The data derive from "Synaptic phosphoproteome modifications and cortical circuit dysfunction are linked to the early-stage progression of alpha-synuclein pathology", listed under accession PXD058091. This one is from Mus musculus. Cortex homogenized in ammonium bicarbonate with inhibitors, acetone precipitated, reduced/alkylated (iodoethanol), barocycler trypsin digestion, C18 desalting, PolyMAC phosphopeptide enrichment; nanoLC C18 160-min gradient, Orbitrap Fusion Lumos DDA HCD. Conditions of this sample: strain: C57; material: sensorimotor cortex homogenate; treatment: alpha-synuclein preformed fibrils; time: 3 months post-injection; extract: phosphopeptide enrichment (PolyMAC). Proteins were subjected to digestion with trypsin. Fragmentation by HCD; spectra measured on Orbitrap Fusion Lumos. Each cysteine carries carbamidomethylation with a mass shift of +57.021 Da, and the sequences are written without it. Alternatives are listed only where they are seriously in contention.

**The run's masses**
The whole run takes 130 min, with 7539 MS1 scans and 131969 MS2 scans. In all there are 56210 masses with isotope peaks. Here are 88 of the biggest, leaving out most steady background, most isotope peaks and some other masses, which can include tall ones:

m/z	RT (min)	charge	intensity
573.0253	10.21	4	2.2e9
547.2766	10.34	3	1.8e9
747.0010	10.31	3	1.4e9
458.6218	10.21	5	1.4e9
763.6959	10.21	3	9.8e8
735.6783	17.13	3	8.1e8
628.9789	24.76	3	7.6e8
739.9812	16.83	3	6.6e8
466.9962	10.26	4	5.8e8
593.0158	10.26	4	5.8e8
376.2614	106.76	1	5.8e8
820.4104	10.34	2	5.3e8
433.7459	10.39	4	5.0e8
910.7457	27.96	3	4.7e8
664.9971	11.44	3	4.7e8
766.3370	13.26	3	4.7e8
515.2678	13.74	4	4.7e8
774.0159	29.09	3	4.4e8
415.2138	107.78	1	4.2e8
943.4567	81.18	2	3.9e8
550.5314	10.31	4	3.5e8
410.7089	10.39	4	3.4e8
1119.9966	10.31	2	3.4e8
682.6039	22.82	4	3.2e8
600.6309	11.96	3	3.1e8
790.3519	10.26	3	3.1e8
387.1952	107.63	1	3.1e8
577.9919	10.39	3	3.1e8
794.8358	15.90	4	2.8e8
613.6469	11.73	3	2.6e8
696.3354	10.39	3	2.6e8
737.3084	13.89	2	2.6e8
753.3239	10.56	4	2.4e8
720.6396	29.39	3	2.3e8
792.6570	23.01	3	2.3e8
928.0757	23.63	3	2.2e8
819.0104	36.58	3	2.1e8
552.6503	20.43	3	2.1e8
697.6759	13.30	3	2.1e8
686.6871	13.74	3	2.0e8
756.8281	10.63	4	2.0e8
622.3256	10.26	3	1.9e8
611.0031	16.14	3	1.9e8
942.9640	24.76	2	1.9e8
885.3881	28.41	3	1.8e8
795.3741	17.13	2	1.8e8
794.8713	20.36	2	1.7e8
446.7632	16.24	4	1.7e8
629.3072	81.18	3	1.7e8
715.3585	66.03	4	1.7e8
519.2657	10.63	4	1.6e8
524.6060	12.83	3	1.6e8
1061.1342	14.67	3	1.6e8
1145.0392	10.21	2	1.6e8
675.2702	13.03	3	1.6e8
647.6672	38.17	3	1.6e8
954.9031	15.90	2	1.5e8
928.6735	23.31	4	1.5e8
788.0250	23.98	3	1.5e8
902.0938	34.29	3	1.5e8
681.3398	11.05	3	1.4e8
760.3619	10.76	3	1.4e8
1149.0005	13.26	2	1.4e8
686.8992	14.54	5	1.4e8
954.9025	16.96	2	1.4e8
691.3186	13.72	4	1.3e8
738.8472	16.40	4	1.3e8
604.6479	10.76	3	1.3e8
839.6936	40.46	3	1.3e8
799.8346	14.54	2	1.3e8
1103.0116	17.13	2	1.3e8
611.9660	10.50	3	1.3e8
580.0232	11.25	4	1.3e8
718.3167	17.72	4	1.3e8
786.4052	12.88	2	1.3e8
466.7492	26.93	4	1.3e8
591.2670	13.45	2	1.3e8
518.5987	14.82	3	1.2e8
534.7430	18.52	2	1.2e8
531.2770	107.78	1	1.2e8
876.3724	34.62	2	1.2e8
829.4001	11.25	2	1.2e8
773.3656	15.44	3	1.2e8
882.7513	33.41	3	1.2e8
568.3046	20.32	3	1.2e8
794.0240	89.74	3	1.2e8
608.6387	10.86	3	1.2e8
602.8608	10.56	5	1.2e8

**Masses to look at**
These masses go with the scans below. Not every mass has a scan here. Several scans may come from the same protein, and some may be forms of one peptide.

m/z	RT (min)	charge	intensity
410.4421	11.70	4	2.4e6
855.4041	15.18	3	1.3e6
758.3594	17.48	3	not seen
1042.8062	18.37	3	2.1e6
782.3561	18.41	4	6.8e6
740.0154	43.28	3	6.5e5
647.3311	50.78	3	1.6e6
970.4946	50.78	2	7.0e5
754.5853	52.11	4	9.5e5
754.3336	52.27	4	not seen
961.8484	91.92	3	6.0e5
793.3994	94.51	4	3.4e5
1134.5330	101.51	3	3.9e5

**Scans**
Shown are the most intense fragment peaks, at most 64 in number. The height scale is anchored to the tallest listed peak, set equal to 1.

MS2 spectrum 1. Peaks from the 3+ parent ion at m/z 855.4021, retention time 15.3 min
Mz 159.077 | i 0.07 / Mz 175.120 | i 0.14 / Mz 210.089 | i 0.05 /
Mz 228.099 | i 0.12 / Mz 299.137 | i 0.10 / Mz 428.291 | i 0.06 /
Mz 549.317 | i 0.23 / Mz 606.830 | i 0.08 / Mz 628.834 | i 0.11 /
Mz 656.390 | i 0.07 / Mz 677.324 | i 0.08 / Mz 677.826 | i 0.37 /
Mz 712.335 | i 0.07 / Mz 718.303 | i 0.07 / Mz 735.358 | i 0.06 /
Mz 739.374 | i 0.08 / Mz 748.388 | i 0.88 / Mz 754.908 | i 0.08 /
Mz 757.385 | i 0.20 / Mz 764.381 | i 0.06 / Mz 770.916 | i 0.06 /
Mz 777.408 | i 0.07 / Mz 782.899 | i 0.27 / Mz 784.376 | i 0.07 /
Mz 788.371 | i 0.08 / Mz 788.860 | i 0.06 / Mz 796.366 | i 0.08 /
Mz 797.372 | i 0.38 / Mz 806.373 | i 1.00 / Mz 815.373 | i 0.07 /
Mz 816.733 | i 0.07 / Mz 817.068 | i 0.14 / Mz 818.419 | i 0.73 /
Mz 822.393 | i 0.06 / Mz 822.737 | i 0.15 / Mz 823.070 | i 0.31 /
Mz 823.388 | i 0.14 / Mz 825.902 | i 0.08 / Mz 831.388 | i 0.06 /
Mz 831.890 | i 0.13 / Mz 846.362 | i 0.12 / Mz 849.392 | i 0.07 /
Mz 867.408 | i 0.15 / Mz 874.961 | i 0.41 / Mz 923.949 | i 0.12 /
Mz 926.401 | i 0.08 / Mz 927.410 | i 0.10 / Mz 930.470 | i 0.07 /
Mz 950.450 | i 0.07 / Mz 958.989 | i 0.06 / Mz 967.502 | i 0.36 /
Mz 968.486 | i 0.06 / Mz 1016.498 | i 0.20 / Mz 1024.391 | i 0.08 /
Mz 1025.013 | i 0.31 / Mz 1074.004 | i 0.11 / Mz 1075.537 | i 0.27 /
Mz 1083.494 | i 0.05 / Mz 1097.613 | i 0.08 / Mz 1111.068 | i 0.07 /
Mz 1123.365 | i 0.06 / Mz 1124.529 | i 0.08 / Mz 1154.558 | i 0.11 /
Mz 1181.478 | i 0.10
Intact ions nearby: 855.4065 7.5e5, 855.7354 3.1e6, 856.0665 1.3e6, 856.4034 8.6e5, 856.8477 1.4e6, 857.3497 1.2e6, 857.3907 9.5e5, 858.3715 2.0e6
Identified fragments: 159.077 (b2), 175.120 (y1), 228.099 (b3-H2O), 299.137 (b4-H2O), 549.317 (y10++), 606.830 (y11++), 656.390 (y6), 718.303 (b8), 748.388 (y14++), 782.899 (y15-H3PO4++), 818.419 (y16-H3PO4++), 822.737 (prec-H3PO4+++), 823.070 (prec-H3PO4+++ isotope), 831.388 (b9), 831.890 (y15++), 849.392 (prec-H2O+++), 867.408 (y16++), 874.961 (y17-H3PO4++), 923.949 (y17++), 967.502 (y19-H3PO4++), 1016.498 (y19++), 1025.013 (y20-H3PO4++), 1074.004 (y20++), 1075.537 (y21-H3PO4++), 1111.068 (y22-H3PO4++), 1124.529 (y21++)
Interpretation: ASSATDGQLAS(ph)PGEN(deam)GEVRPGQAKR
Match probability: 75%
Other possibilities: nothing close

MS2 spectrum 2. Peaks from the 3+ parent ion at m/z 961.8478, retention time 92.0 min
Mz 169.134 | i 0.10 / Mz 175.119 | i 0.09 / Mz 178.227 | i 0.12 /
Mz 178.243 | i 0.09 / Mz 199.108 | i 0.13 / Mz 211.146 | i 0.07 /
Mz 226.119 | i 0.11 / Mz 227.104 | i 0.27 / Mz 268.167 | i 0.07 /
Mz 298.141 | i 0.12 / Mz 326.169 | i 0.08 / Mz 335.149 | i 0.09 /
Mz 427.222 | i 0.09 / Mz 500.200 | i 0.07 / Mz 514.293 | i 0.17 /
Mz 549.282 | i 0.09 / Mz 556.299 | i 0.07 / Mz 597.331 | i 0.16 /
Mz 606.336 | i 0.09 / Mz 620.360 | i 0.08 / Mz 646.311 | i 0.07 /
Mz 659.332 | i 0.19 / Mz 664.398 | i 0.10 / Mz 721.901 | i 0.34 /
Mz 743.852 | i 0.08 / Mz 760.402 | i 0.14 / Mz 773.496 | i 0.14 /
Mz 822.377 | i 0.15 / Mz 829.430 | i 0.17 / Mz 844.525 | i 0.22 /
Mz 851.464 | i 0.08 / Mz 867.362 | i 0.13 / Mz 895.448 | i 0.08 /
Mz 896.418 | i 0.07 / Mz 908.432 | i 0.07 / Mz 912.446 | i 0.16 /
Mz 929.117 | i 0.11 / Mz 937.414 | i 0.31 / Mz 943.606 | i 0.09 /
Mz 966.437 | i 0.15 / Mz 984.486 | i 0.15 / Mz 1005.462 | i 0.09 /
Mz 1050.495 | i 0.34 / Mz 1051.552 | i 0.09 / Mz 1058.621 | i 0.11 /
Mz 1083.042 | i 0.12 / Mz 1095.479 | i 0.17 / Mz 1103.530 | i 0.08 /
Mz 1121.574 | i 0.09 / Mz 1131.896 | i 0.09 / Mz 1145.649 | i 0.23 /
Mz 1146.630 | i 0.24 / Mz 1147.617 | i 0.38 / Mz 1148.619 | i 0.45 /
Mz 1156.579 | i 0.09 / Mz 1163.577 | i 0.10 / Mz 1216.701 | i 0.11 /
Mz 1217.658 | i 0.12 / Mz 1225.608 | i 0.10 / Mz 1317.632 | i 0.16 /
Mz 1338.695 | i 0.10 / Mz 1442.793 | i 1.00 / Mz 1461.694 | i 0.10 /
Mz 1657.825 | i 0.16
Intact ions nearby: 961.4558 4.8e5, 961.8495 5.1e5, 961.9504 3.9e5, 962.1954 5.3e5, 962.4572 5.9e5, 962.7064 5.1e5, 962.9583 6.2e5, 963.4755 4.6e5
Identified fragments: 175.119 (y1), 268.167 (PGL internal), 298.141 (PEA internal), 500.200 (PEASD internal), 514.293 (b11-H3PO4++), 620.360 (b6), 721.901 (y14++), 760.402 (b8-H3PO4), 773.496 (y7), 844.525 (y8), 937.414 (b9-H2O), 943.606 (y9), 1058.621 (y10), 1145.649 (y11), 1216.701 (y12), 1442.793 (y14)
Interpretation: GLAHQLAS(ph)PGLTTLPEASDVASITLALR as its M+1 isotope
Match probability: 80%
Other possibilities: GLAHQLASPGLTT(ph)LPEASDVASITLALR as its M+1 isotope (5%)

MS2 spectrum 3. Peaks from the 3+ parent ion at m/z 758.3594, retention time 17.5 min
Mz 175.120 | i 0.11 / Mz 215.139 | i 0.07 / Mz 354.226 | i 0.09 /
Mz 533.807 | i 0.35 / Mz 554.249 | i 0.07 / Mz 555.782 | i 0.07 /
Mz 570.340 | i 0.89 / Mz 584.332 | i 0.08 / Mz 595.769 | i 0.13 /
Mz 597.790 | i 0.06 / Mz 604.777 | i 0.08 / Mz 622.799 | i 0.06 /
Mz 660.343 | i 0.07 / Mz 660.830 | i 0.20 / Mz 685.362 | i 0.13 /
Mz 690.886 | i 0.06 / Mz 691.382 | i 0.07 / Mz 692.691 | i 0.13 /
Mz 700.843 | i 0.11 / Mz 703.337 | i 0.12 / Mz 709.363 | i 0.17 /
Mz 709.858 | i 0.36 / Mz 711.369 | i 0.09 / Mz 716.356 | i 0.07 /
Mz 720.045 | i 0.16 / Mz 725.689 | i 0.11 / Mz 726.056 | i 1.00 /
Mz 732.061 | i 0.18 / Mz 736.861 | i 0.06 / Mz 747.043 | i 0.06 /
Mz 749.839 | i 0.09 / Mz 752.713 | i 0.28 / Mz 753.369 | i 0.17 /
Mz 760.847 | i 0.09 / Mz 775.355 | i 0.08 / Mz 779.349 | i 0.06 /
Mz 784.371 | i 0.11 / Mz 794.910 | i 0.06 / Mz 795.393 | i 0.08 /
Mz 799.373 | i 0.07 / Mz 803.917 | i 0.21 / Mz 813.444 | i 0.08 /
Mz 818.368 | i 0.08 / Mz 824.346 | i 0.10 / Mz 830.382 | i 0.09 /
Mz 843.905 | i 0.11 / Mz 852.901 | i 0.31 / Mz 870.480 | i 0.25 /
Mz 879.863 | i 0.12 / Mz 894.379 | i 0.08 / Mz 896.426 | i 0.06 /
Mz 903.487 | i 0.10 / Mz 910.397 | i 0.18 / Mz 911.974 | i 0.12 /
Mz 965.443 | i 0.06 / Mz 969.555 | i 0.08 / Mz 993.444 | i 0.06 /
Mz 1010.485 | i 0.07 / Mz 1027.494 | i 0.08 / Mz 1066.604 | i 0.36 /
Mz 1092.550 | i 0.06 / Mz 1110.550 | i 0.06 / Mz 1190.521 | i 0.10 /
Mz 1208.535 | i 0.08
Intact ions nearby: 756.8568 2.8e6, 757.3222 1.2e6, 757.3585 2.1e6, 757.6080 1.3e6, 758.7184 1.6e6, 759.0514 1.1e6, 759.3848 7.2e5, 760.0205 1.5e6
Identified fragments: 215.139 (a2), 700.843 (b13-H3PO4++), 725.689 (prec-H3PO4+++), 749.839 (b13++), 784.371 (y14-H2O++), 794.910 (y15-H3PO4++), 843.905 (y15++), 993.444 (y9)
Interpretation: ELAICTVGRLS(ph)SMNPAFVMP
Match probability: 20%
Other possibilities: ELAICTVGRLSS(ph)MNPAFVMP (20%); ELAICT(ph)VGRLSSMNPAFVMP (10%)

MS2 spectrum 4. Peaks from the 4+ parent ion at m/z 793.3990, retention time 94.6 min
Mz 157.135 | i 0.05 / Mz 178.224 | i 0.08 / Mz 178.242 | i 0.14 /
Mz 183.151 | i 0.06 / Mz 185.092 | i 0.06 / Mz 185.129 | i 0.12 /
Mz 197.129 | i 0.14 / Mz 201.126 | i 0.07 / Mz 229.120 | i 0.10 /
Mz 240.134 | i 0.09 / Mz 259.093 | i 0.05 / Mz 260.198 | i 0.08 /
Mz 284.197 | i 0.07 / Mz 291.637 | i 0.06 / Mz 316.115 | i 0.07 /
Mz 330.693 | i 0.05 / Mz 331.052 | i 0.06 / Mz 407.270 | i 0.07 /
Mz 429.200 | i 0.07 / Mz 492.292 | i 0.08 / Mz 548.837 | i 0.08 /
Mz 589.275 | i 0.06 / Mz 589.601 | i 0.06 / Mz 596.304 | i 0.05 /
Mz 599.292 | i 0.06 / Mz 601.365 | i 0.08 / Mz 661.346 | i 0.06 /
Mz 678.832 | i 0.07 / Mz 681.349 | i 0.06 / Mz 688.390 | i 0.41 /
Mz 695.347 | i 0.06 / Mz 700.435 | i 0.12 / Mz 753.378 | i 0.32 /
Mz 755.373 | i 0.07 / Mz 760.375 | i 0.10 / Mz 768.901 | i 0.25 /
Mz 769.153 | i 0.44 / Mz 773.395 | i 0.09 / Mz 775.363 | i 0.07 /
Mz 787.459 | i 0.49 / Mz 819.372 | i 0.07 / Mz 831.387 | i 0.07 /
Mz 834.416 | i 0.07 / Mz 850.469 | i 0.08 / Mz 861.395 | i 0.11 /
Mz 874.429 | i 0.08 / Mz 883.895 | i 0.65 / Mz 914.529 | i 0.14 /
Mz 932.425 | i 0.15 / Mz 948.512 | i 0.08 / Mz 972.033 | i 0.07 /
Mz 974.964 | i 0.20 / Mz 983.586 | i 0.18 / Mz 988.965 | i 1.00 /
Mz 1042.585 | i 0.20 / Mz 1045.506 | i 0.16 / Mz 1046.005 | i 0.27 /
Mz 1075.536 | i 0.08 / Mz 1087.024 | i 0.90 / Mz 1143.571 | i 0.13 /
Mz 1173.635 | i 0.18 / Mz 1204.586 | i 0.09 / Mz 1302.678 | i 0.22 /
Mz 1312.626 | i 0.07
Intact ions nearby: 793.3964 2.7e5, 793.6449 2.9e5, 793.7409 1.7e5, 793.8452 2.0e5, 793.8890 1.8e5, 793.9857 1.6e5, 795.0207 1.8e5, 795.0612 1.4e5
Identified fragments: 157.135 (AI-CO internal), 185.129 (AI internal), 259.093 (EE internal), 260.198 (y2), 291.637 (b5-NH3++), 316.115 (DEA internal), 429.200 (DEAI internal), 492.292 (y9-H3PO4++), 548.837 (y10-H3PO4++), 589.601 (b14+++), 599.292 (b5), 688.390 (y6), 768.901 (prec-H3PO4++++), 769.153 (prec-H3PO4++++ isotope), 787.459 (y7), 819.372 (b13++), 861.395 (b7), 883.895 (b14++), 932.425 (b15++), 983.586 (y9-H3PO4), 988.965 (b16++), 1045.506 (b17++), 1046.005 (b17++ isotope), 1087.024 (b18-H3PO4++), 1143.571 (b19-H3PO4++), 1204.586 (y20-NH3++)
Interpretation: RDVNNFDQDFTREEPILT(ph)LVDEAIIK
Match probability: 90%
Other possibilities: nothing close

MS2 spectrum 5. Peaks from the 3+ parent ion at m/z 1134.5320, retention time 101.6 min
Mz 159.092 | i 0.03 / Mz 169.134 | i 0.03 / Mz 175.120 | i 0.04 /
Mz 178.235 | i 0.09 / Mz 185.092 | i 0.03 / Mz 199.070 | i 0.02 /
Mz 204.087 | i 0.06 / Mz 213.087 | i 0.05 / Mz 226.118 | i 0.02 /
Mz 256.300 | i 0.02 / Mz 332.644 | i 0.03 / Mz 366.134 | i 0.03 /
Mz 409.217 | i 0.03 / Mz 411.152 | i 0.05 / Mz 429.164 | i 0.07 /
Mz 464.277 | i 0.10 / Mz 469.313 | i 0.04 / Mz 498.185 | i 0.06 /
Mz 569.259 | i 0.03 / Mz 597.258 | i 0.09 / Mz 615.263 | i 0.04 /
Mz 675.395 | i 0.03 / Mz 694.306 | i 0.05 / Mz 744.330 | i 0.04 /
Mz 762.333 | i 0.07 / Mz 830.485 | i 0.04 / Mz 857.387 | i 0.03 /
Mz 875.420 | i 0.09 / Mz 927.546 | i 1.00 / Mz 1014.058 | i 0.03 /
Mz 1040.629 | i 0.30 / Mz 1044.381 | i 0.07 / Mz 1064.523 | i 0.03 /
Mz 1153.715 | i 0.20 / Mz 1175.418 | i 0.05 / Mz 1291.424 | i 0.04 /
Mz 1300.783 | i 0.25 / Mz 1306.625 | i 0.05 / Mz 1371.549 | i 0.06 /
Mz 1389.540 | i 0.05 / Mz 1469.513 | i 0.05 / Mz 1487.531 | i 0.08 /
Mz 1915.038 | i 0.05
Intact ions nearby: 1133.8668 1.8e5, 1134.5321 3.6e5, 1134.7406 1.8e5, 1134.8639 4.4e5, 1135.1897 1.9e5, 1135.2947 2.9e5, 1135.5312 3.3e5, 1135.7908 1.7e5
Identified fragments: 159.092 (immonium W), 175.120 (y1), 213.087 (b2-NH3), 429.164 (PDSE internal), 464.277 (y8++), 615.263 (PDSESV internal), 830.485 (y7), 927.546 (y8), 1040.629 (y9), 1153.715 (y10), 1300.783 (y11), 1469.513 (b13-H2O), 1487.531 (b13), 1915.038 (y17)
Interpretation: QTSS(ph)SEESDEMPVPDSESVFIIPGSVLLWR
Match probability: 25%
Other possibilities: QTSSS(ph)EESDEMPVPDSESVFIIPGSVLLWR (25%); QTS(ph)SSEESDEMPVPDSESVFIIPGSVLLWR (20%); QTSSSEES(ph)DEMPVPDSESVFIIPGSVLLWR (15%)

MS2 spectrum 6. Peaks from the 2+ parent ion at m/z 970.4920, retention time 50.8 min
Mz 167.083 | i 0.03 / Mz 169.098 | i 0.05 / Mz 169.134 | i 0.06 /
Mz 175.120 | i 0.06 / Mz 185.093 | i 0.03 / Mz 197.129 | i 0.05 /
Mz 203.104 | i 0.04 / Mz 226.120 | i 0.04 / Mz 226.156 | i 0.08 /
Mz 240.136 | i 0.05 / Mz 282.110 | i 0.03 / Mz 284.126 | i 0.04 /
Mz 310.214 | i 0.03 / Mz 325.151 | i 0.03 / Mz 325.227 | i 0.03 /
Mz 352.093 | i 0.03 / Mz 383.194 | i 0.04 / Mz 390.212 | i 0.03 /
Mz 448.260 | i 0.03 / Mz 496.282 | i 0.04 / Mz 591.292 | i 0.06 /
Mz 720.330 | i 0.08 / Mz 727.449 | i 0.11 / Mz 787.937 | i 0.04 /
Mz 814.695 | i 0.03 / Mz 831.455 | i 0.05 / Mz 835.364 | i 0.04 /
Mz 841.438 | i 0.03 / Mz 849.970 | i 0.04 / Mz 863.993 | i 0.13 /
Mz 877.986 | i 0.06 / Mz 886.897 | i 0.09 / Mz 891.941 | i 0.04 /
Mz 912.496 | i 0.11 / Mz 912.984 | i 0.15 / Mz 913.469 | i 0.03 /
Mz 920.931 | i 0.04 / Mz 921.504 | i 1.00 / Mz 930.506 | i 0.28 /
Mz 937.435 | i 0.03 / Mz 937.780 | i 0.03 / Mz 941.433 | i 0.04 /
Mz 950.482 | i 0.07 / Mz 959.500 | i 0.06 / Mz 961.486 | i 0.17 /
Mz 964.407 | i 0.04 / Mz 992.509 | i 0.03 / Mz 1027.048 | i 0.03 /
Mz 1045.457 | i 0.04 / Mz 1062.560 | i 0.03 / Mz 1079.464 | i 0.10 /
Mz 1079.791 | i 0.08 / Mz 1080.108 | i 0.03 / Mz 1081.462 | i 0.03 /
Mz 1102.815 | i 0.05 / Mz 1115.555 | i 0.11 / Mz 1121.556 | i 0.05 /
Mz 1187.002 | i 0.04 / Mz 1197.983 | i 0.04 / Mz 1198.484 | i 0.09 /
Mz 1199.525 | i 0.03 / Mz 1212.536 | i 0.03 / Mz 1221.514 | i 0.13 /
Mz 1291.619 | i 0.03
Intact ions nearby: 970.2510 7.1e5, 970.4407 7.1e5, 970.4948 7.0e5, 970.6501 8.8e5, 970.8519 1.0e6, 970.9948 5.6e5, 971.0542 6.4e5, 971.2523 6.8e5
Identified fragments: 167.083 (SP-H2O internal), 169.098 (PA internal), 175.120 (y1), 185.093 (SP internal), 720.330 (b7), 727.449 (y6), 787.937 (y14++), 831.455 (y15++), 863.993 (y16-H3PO4++), 912.984 (y16++), 921.504 (prec-H3PO4++), 961.486 (prec-H2O++), 1115.555 (b11-H3PO4)
Interpretation: DYSPAVSGLRS(ph)PITIQR
Match probability: 85%
Other possibilities: nothing close

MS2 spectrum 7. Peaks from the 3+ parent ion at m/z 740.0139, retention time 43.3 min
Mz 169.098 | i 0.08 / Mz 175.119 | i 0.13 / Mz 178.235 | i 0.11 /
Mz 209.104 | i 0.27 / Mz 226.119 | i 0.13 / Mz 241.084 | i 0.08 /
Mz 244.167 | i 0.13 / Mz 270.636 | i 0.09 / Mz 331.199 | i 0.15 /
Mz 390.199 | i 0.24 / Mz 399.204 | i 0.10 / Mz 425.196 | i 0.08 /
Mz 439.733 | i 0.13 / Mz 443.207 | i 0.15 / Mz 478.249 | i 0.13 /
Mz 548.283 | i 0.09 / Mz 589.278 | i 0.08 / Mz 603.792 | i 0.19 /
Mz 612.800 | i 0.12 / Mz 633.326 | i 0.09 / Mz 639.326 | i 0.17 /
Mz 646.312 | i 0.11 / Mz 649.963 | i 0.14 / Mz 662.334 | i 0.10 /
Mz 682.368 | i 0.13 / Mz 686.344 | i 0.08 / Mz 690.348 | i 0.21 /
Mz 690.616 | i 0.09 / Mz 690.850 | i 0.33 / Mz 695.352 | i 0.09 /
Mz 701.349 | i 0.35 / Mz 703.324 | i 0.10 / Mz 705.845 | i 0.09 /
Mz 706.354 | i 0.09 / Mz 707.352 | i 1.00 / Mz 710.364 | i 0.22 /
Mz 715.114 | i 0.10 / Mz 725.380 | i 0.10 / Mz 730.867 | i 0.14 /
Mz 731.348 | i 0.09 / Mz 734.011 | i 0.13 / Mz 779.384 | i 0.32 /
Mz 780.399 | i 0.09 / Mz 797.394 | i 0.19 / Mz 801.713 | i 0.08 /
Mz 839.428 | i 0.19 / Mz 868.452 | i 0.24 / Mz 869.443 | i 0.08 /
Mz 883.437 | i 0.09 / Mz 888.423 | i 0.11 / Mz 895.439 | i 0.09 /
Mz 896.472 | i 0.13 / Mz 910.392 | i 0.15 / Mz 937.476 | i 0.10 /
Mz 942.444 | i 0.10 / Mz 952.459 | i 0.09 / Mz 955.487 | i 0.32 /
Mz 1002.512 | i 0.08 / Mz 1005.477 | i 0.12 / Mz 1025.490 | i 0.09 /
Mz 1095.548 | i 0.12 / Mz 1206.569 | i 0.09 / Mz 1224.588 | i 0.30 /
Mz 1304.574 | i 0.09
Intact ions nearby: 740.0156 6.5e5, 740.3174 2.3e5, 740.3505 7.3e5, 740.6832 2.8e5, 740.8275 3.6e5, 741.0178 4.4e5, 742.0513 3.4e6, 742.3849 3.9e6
Identified fragments: 209.104 (b2), 226.119 (y4-NH3++), 244.167 (y2), 270.636 (b5++), 331.199 (y3), 390.199 (b8-H2O++), 399.204 (b8++), 425.196 (b4-H2O), 439.733 (b9-H2O++), 443.207 (b4), 478.249 (y9++), 548.283 (y11-H3PO4++), 612.800 (y12-H3PO4++), 639.326 (b6), 662.334 (y13-H3PO4++), 682.368 (a7), 705.845 (y14-H3PO4++), 707.352 (prec-H3PO4+++), 710.364 (b7), 734.011 (prec-H2O+++), 779.384 (b8-H2O), 797.394 (b8), 839.428 (y17-H3PO4++), 868.452 (y8), 888.423 (y17++), 895.439 (b18-H3PO4++), 896.472 (b9), 937.476 (y9-H2O), 955.487 (y9), 1005.477 (y19++), 1025.490 (b10), 1095.548 (y11-H3PO4), 1224.588 (y12-H3PO4), 1304.574 (y12-H2O)
Interpretation: HAFSPVASVES(ph)ASGETLHSPK
Match probability: 90%
Other possibilities: HAFSPVASVESAS(ph)GETLHSPK (5%)

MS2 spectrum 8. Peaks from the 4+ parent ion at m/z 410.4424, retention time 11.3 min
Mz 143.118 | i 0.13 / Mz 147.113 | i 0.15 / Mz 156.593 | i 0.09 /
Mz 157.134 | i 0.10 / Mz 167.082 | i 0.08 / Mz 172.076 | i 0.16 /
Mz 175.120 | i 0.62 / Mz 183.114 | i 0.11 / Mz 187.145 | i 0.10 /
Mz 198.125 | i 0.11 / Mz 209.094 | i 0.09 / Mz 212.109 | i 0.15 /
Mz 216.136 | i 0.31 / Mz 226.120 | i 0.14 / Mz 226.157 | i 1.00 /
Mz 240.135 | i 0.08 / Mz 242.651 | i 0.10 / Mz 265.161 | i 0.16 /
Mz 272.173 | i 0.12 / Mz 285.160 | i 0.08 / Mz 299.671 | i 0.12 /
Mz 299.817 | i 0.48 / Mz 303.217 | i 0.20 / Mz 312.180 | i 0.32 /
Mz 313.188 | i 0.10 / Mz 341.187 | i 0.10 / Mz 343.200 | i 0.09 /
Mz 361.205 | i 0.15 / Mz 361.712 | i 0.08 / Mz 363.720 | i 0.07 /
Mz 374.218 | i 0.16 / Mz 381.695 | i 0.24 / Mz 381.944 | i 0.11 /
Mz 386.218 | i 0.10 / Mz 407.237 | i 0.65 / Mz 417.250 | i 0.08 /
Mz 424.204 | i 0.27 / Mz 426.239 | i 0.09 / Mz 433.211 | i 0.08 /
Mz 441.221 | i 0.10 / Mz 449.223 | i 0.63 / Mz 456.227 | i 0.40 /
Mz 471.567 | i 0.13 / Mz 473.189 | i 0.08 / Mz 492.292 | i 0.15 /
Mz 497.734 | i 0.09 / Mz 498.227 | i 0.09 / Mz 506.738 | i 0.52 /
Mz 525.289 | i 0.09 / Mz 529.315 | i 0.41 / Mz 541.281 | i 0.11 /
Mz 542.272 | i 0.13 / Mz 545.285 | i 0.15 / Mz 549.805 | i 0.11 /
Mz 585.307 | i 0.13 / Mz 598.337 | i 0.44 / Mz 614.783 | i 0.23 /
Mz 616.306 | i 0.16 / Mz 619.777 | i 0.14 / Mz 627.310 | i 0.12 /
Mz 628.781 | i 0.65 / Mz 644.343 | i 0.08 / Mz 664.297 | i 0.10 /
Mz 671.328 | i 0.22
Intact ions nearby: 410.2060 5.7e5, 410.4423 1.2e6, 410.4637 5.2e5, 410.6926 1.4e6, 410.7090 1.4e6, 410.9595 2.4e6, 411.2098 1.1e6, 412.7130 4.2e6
Identified fragments: 156.593 (y2++), 175.120 (y1), 183.114 (b2-NH3), 212.109 (y3-H2O++), 265.161 (b5-H3PO4++), 299.817 (y7+++), 312.180 (y2), 424.204 (y3-NH3), 441.221 (y3), 449.223 (y7++), 497.734 (b8-H2O++), 498.227 (b8-NH3++), 506.738 (b8++), 529.315 (b5-H3PO4), 614.783 (y10-H3PO4++), 644.343 (b6-H3PO4), 664.297 (b11++), 671.328 (y11-H3PO4++)
Interpretation: KALS(ph)FDNRGEEHR
Match probability: 99%
Other possibilities: nothing close

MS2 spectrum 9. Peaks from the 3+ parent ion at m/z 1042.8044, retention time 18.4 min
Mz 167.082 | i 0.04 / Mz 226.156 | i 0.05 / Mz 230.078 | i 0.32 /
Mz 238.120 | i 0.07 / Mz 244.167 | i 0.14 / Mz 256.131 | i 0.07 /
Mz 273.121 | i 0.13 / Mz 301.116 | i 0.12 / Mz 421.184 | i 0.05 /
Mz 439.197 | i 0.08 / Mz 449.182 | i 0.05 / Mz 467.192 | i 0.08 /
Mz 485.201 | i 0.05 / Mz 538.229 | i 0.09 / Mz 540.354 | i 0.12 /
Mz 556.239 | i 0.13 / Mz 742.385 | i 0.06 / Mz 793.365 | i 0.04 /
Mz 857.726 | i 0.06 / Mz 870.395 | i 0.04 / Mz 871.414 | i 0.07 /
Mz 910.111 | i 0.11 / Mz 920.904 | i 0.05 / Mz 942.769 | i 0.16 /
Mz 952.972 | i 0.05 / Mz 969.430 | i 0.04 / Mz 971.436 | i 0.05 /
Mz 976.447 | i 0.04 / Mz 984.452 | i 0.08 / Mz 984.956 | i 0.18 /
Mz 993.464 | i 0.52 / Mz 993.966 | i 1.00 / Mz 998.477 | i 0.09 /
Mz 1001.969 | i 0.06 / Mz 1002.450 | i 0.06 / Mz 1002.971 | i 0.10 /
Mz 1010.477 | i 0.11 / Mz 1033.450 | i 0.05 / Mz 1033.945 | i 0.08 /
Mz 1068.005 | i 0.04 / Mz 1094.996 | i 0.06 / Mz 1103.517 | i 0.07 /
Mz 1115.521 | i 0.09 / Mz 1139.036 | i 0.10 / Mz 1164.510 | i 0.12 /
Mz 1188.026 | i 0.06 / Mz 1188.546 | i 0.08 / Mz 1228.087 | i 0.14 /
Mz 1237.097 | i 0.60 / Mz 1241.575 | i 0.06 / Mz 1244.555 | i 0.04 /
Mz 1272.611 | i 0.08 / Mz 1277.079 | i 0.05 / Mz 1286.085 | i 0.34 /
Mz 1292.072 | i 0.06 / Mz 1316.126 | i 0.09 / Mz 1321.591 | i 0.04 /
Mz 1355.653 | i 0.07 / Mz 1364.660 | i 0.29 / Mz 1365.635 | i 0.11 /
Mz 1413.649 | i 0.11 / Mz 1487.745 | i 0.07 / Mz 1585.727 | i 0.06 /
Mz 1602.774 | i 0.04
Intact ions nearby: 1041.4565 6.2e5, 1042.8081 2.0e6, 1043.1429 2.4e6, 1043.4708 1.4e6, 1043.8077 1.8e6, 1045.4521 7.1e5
Identified fragments: 226.156 (y2-H2O), 230.078 (b3), 238.120 (APS-H2O internal), 244.167 (y2), 256.131 (APS internal), 273.121 (a4), 301.116 (b4), 421.184 (EGPH internal), 467.192 (b6-H2O), 485.201 (b6), 538.229 (b7-H2O), 540.354 (y5), 556.239 (b7), 793.365 (y14++), 952.972 (y18-H3PO4++), 1001.969 (y18++), 1010.477 (y19-H3PO4++), 1068.005 (y20-H3PO4++), 1103.517 (y21-H3PO4++), 1139.036 (y22-H3PO4++), 1188.026 (y22++), 1237.097 (y24-H3PO4++), 1272.611 (y25-H3PO4++), 1277.079 (y24-H2O++), 1286.085 (y24++), 1316.126 (y26-H3PO4++), 1364.660 (y27-H3PO4++), 1413.649 (y27++), 1487.745 (y14-H3PO4), 1585.727 (y14), 1602.774 (y15-H3PO4)
Interpretation: GGDAPSAPVAADDSSKN(deam)GCQLEGPHS(ph)PAKPK
Match probability: 90%
Other possibilities: nothing close

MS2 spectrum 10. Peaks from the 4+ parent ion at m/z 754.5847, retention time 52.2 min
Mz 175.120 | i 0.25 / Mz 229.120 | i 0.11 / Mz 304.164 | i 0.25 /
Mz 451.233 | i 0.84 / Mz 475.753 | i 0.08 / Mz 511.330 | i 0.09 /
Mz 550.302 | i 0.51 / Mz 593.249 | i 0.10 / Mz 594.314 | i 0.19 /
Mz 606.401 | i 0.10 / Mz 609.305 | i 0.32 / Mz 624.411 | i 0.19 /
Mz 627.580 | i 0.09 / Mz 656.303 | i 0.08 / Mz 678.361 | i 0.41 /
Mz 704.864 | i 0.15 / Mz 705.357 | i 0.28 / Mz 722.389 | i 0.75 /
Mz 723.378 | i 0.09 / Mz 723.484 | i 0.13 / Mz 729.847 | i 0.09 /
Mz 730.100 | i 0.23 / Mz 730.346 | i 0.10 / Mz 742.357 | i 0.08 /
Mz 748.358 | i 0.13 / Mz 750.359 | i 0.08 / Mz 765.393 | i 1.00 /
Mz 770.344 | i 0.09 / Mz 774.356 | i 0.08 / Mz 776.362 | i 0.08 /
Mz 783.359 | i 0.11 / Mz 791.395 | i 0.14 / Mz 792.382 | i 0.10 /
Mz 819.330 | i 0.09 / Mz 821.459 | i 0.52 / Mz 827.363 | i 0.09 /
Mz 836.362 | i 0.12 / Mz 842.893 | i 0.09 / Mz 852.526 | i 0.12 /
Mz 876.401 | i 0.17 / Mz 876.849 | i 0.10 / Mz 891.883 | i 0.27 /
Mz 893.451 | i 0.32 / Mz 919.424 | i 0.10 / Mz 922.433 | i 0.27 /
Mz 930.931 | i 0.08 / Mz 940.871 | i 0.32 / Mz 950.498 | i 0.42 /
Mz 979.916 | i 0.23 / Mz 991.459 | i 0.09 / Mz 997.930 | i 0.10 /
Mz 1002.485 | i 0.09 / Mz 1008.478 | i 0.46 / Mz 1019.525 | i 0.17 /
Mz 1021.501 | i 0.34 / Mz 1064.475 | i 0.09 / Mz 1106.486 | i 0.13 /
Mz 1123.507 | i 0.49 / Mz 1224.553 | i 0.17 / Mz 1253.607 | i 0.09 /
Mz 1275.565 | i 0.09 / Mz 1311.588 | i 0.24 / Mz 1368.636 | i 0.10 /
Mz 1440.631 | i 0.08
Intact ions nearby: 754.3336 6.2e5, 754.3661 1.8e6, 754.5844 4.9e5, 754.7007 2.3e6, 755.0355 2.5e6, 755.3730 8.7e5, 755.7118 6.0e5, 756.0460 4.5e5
Identified fragments: 593.249 (b10++), 627.580 (b16+++), 729.847 (prec-H3PO4++++), 730.100 (prec-H3PO4++++ isotope), 730.346 (prec-H3PO4++++ 2nd isotope), 770.344 (b14-H3PO4++), 774.356 (y6-NH3), 791.395 (y6), 819.330 (b14++), 827.363 (b15-H3PO4++), 891.883 (b16-H3PO4++), 922.433 (y7), 940.871 (b16++), 1021.501 (y8), 1253.607 (y22-H3PO4++)
Interpretation: S(ph)RSLS(ph)PGRSPSSYDNEIVMMNHVYK as its M+1 isotope
Match probability: 25%
Other possibilities: SRSLS(ph)PGRS(ph)PSSYDNEIVMMNHVYK as its M+1 isotope (15%); S(ph)RSLSPGRS(ph)PSSYDNEIVMMNHVYK as its M+1 isotope (5%); SRS(ph)LS(ph)PGRSPSSYDNEIVMMNHVYK as its M+1 isotope (5%)

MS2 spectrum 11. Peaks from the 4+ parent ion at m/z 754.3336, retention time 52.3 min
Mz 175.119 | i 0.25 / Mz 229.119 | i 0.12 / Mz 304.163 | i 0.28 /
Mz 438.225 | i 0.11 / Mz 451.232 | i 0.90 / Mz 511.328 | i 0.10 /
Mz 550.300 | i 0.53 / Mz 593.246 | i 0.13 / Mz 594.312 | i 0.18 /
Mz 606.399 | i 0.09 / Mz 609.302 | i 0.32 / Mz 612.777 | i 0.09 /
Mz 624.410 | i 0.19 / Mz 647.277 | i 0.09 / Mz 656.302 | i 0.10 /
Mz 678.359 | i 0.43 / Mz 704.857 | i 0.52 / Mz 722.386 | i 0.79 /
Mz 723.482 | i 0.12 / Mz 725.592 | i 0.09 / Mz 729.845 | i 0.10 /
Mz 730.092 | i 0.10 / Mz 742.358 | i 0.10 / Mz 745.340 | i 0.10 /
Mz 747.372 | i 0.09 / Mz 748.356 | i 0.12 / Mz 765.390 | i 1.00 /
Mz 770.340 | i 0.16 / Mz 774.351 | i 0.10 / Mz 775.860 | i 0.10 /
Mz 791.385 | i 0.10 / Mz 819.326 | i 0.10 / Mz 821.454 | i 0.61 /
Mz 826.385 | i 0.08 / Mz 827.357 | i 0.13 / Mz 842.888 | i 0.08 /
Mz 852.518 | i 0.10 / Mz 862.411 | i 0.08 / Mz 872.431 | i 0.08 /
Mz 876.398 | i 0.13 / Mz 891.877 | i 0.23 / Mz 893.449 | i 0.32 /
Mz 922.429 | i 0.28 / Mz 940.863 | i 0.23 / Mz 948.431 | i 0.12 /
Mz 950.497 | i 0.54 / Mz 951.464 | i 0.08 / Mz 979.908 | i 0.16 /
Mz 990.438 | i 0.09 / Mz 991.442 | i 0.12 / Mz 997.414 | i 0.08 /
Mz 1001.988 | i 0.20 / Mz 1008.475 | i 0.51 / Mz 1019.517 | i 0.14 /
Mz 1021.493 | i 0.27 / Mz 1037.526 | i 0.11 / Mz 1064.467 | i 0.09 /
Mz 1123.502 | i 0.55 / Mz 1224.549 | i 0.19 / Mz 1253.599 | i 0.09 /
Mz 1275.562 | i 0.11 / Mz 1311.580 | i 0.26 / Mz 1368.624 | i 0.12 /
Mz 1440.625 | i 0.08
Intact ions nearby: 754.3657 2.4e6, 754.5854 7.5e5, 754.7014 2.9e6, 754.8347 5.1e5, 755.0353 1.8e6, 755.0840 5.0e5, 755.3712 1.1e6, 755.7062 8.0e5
Identified fragments: 593.246 (b10++), 729.845 (prec-H3PO4++++), 730.092 (prec-H3PO4++++ isotope), 770.340 (b14-H3PO4++), 774.351 (y6-NH3), 791.385 (y6), 819.326 (b14++), 827.357 (b15-H3PO4++), 891.877 (b16-H3PO4++), 922.429 (y7), 940.863 (b16++), 948.431 (b17-H3PO4++), 990.438 (b9-H3PO4), 997.414 (b17++), 1021.493 (y8), 1253.599 (y22-H3PO4++)
Interpretation: S(ph)RSLS(ph)PGRSPSSYDNEIVMMNHVYK
Match probability: 25%
Other possibilities: SRSLS(ph)PGRS(ph)PSSYDNEIVMMNHVYK (15%); S(ph)RSLSPGRSPSS(ph)YDNEIVMMNHVYK (5%); SRS(ph)LS(ph)PGRSPSSYDNEIVMMNHVYK (5%)

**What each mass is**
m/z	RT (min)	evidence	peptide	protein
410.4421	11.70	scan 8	KALS(ph)FDNRGEEHR	Prkce
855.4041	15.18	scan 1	ASSATDGQLAS(ph)PGEN(deam)GEVRPGQAKR (uncertain)	Prkce, if the peptide is right
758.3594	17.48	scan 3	ELAICTVGRLS(ph)SMNPAFVMP (only a guess)	Mtor, if the peptide is right
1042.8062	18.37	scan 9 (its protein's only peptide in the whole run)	GGDAPSAPVAADDSSKN(deam)GCQLEGPHS(ph)PAKPK	Tspyl4 (rests on one peptide)
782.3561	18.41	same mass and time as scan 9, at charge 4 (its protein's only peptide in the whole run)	GGDAPSAPVAADDSSKN(deam)GCQLEGPHS(ph)PAKPK	Tspyl4 (rests on one peptide)
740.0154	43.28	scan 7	HAFSPVASVES(ph)ASGETLHSPK (site uncertain)	Ahsg
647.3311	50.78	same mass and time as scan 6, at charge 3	DYSPAVSGLRS(ph)PITIQR	Mast1
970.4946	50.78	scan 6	DYSPAVSGLRS(ph)PITIQR	Mast1
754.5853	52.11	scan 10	S(ph)RSLS(ph)PGRSPSSYDNEIVMMNHVYK as its M+1 isotope (only a guess)	Mast1, if the peptide is right
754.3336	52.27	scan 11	S(ph)RSLS(ph)PGRSPSSYDNEIVMMNHVYK (only a guess)	Mast1, if the peptide is right
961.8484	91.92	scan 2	GLAHQLAS(ph)PGLTTLPEASDVASITLALR as its M+1 isotope (site uncertain)	Mtor
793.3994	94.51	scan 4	RDVNNFDQDFTREEPILT(ph)LVDEAIIK	Prkce
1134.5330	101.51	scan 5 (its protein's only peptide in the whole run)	QTSS(ph)SEESDEMPVPDSESVFIIPGSVLLWR (site uncertain)	Osbpl1a (rests on one peptide)

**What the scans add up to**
- Scans 4 and 8: 2 peptides of Protein kinase C epsilon type (Prkce, P16054). These scans cover residues 365-377 and 693-718 of its 737 residues. Scan 1 may belong here too.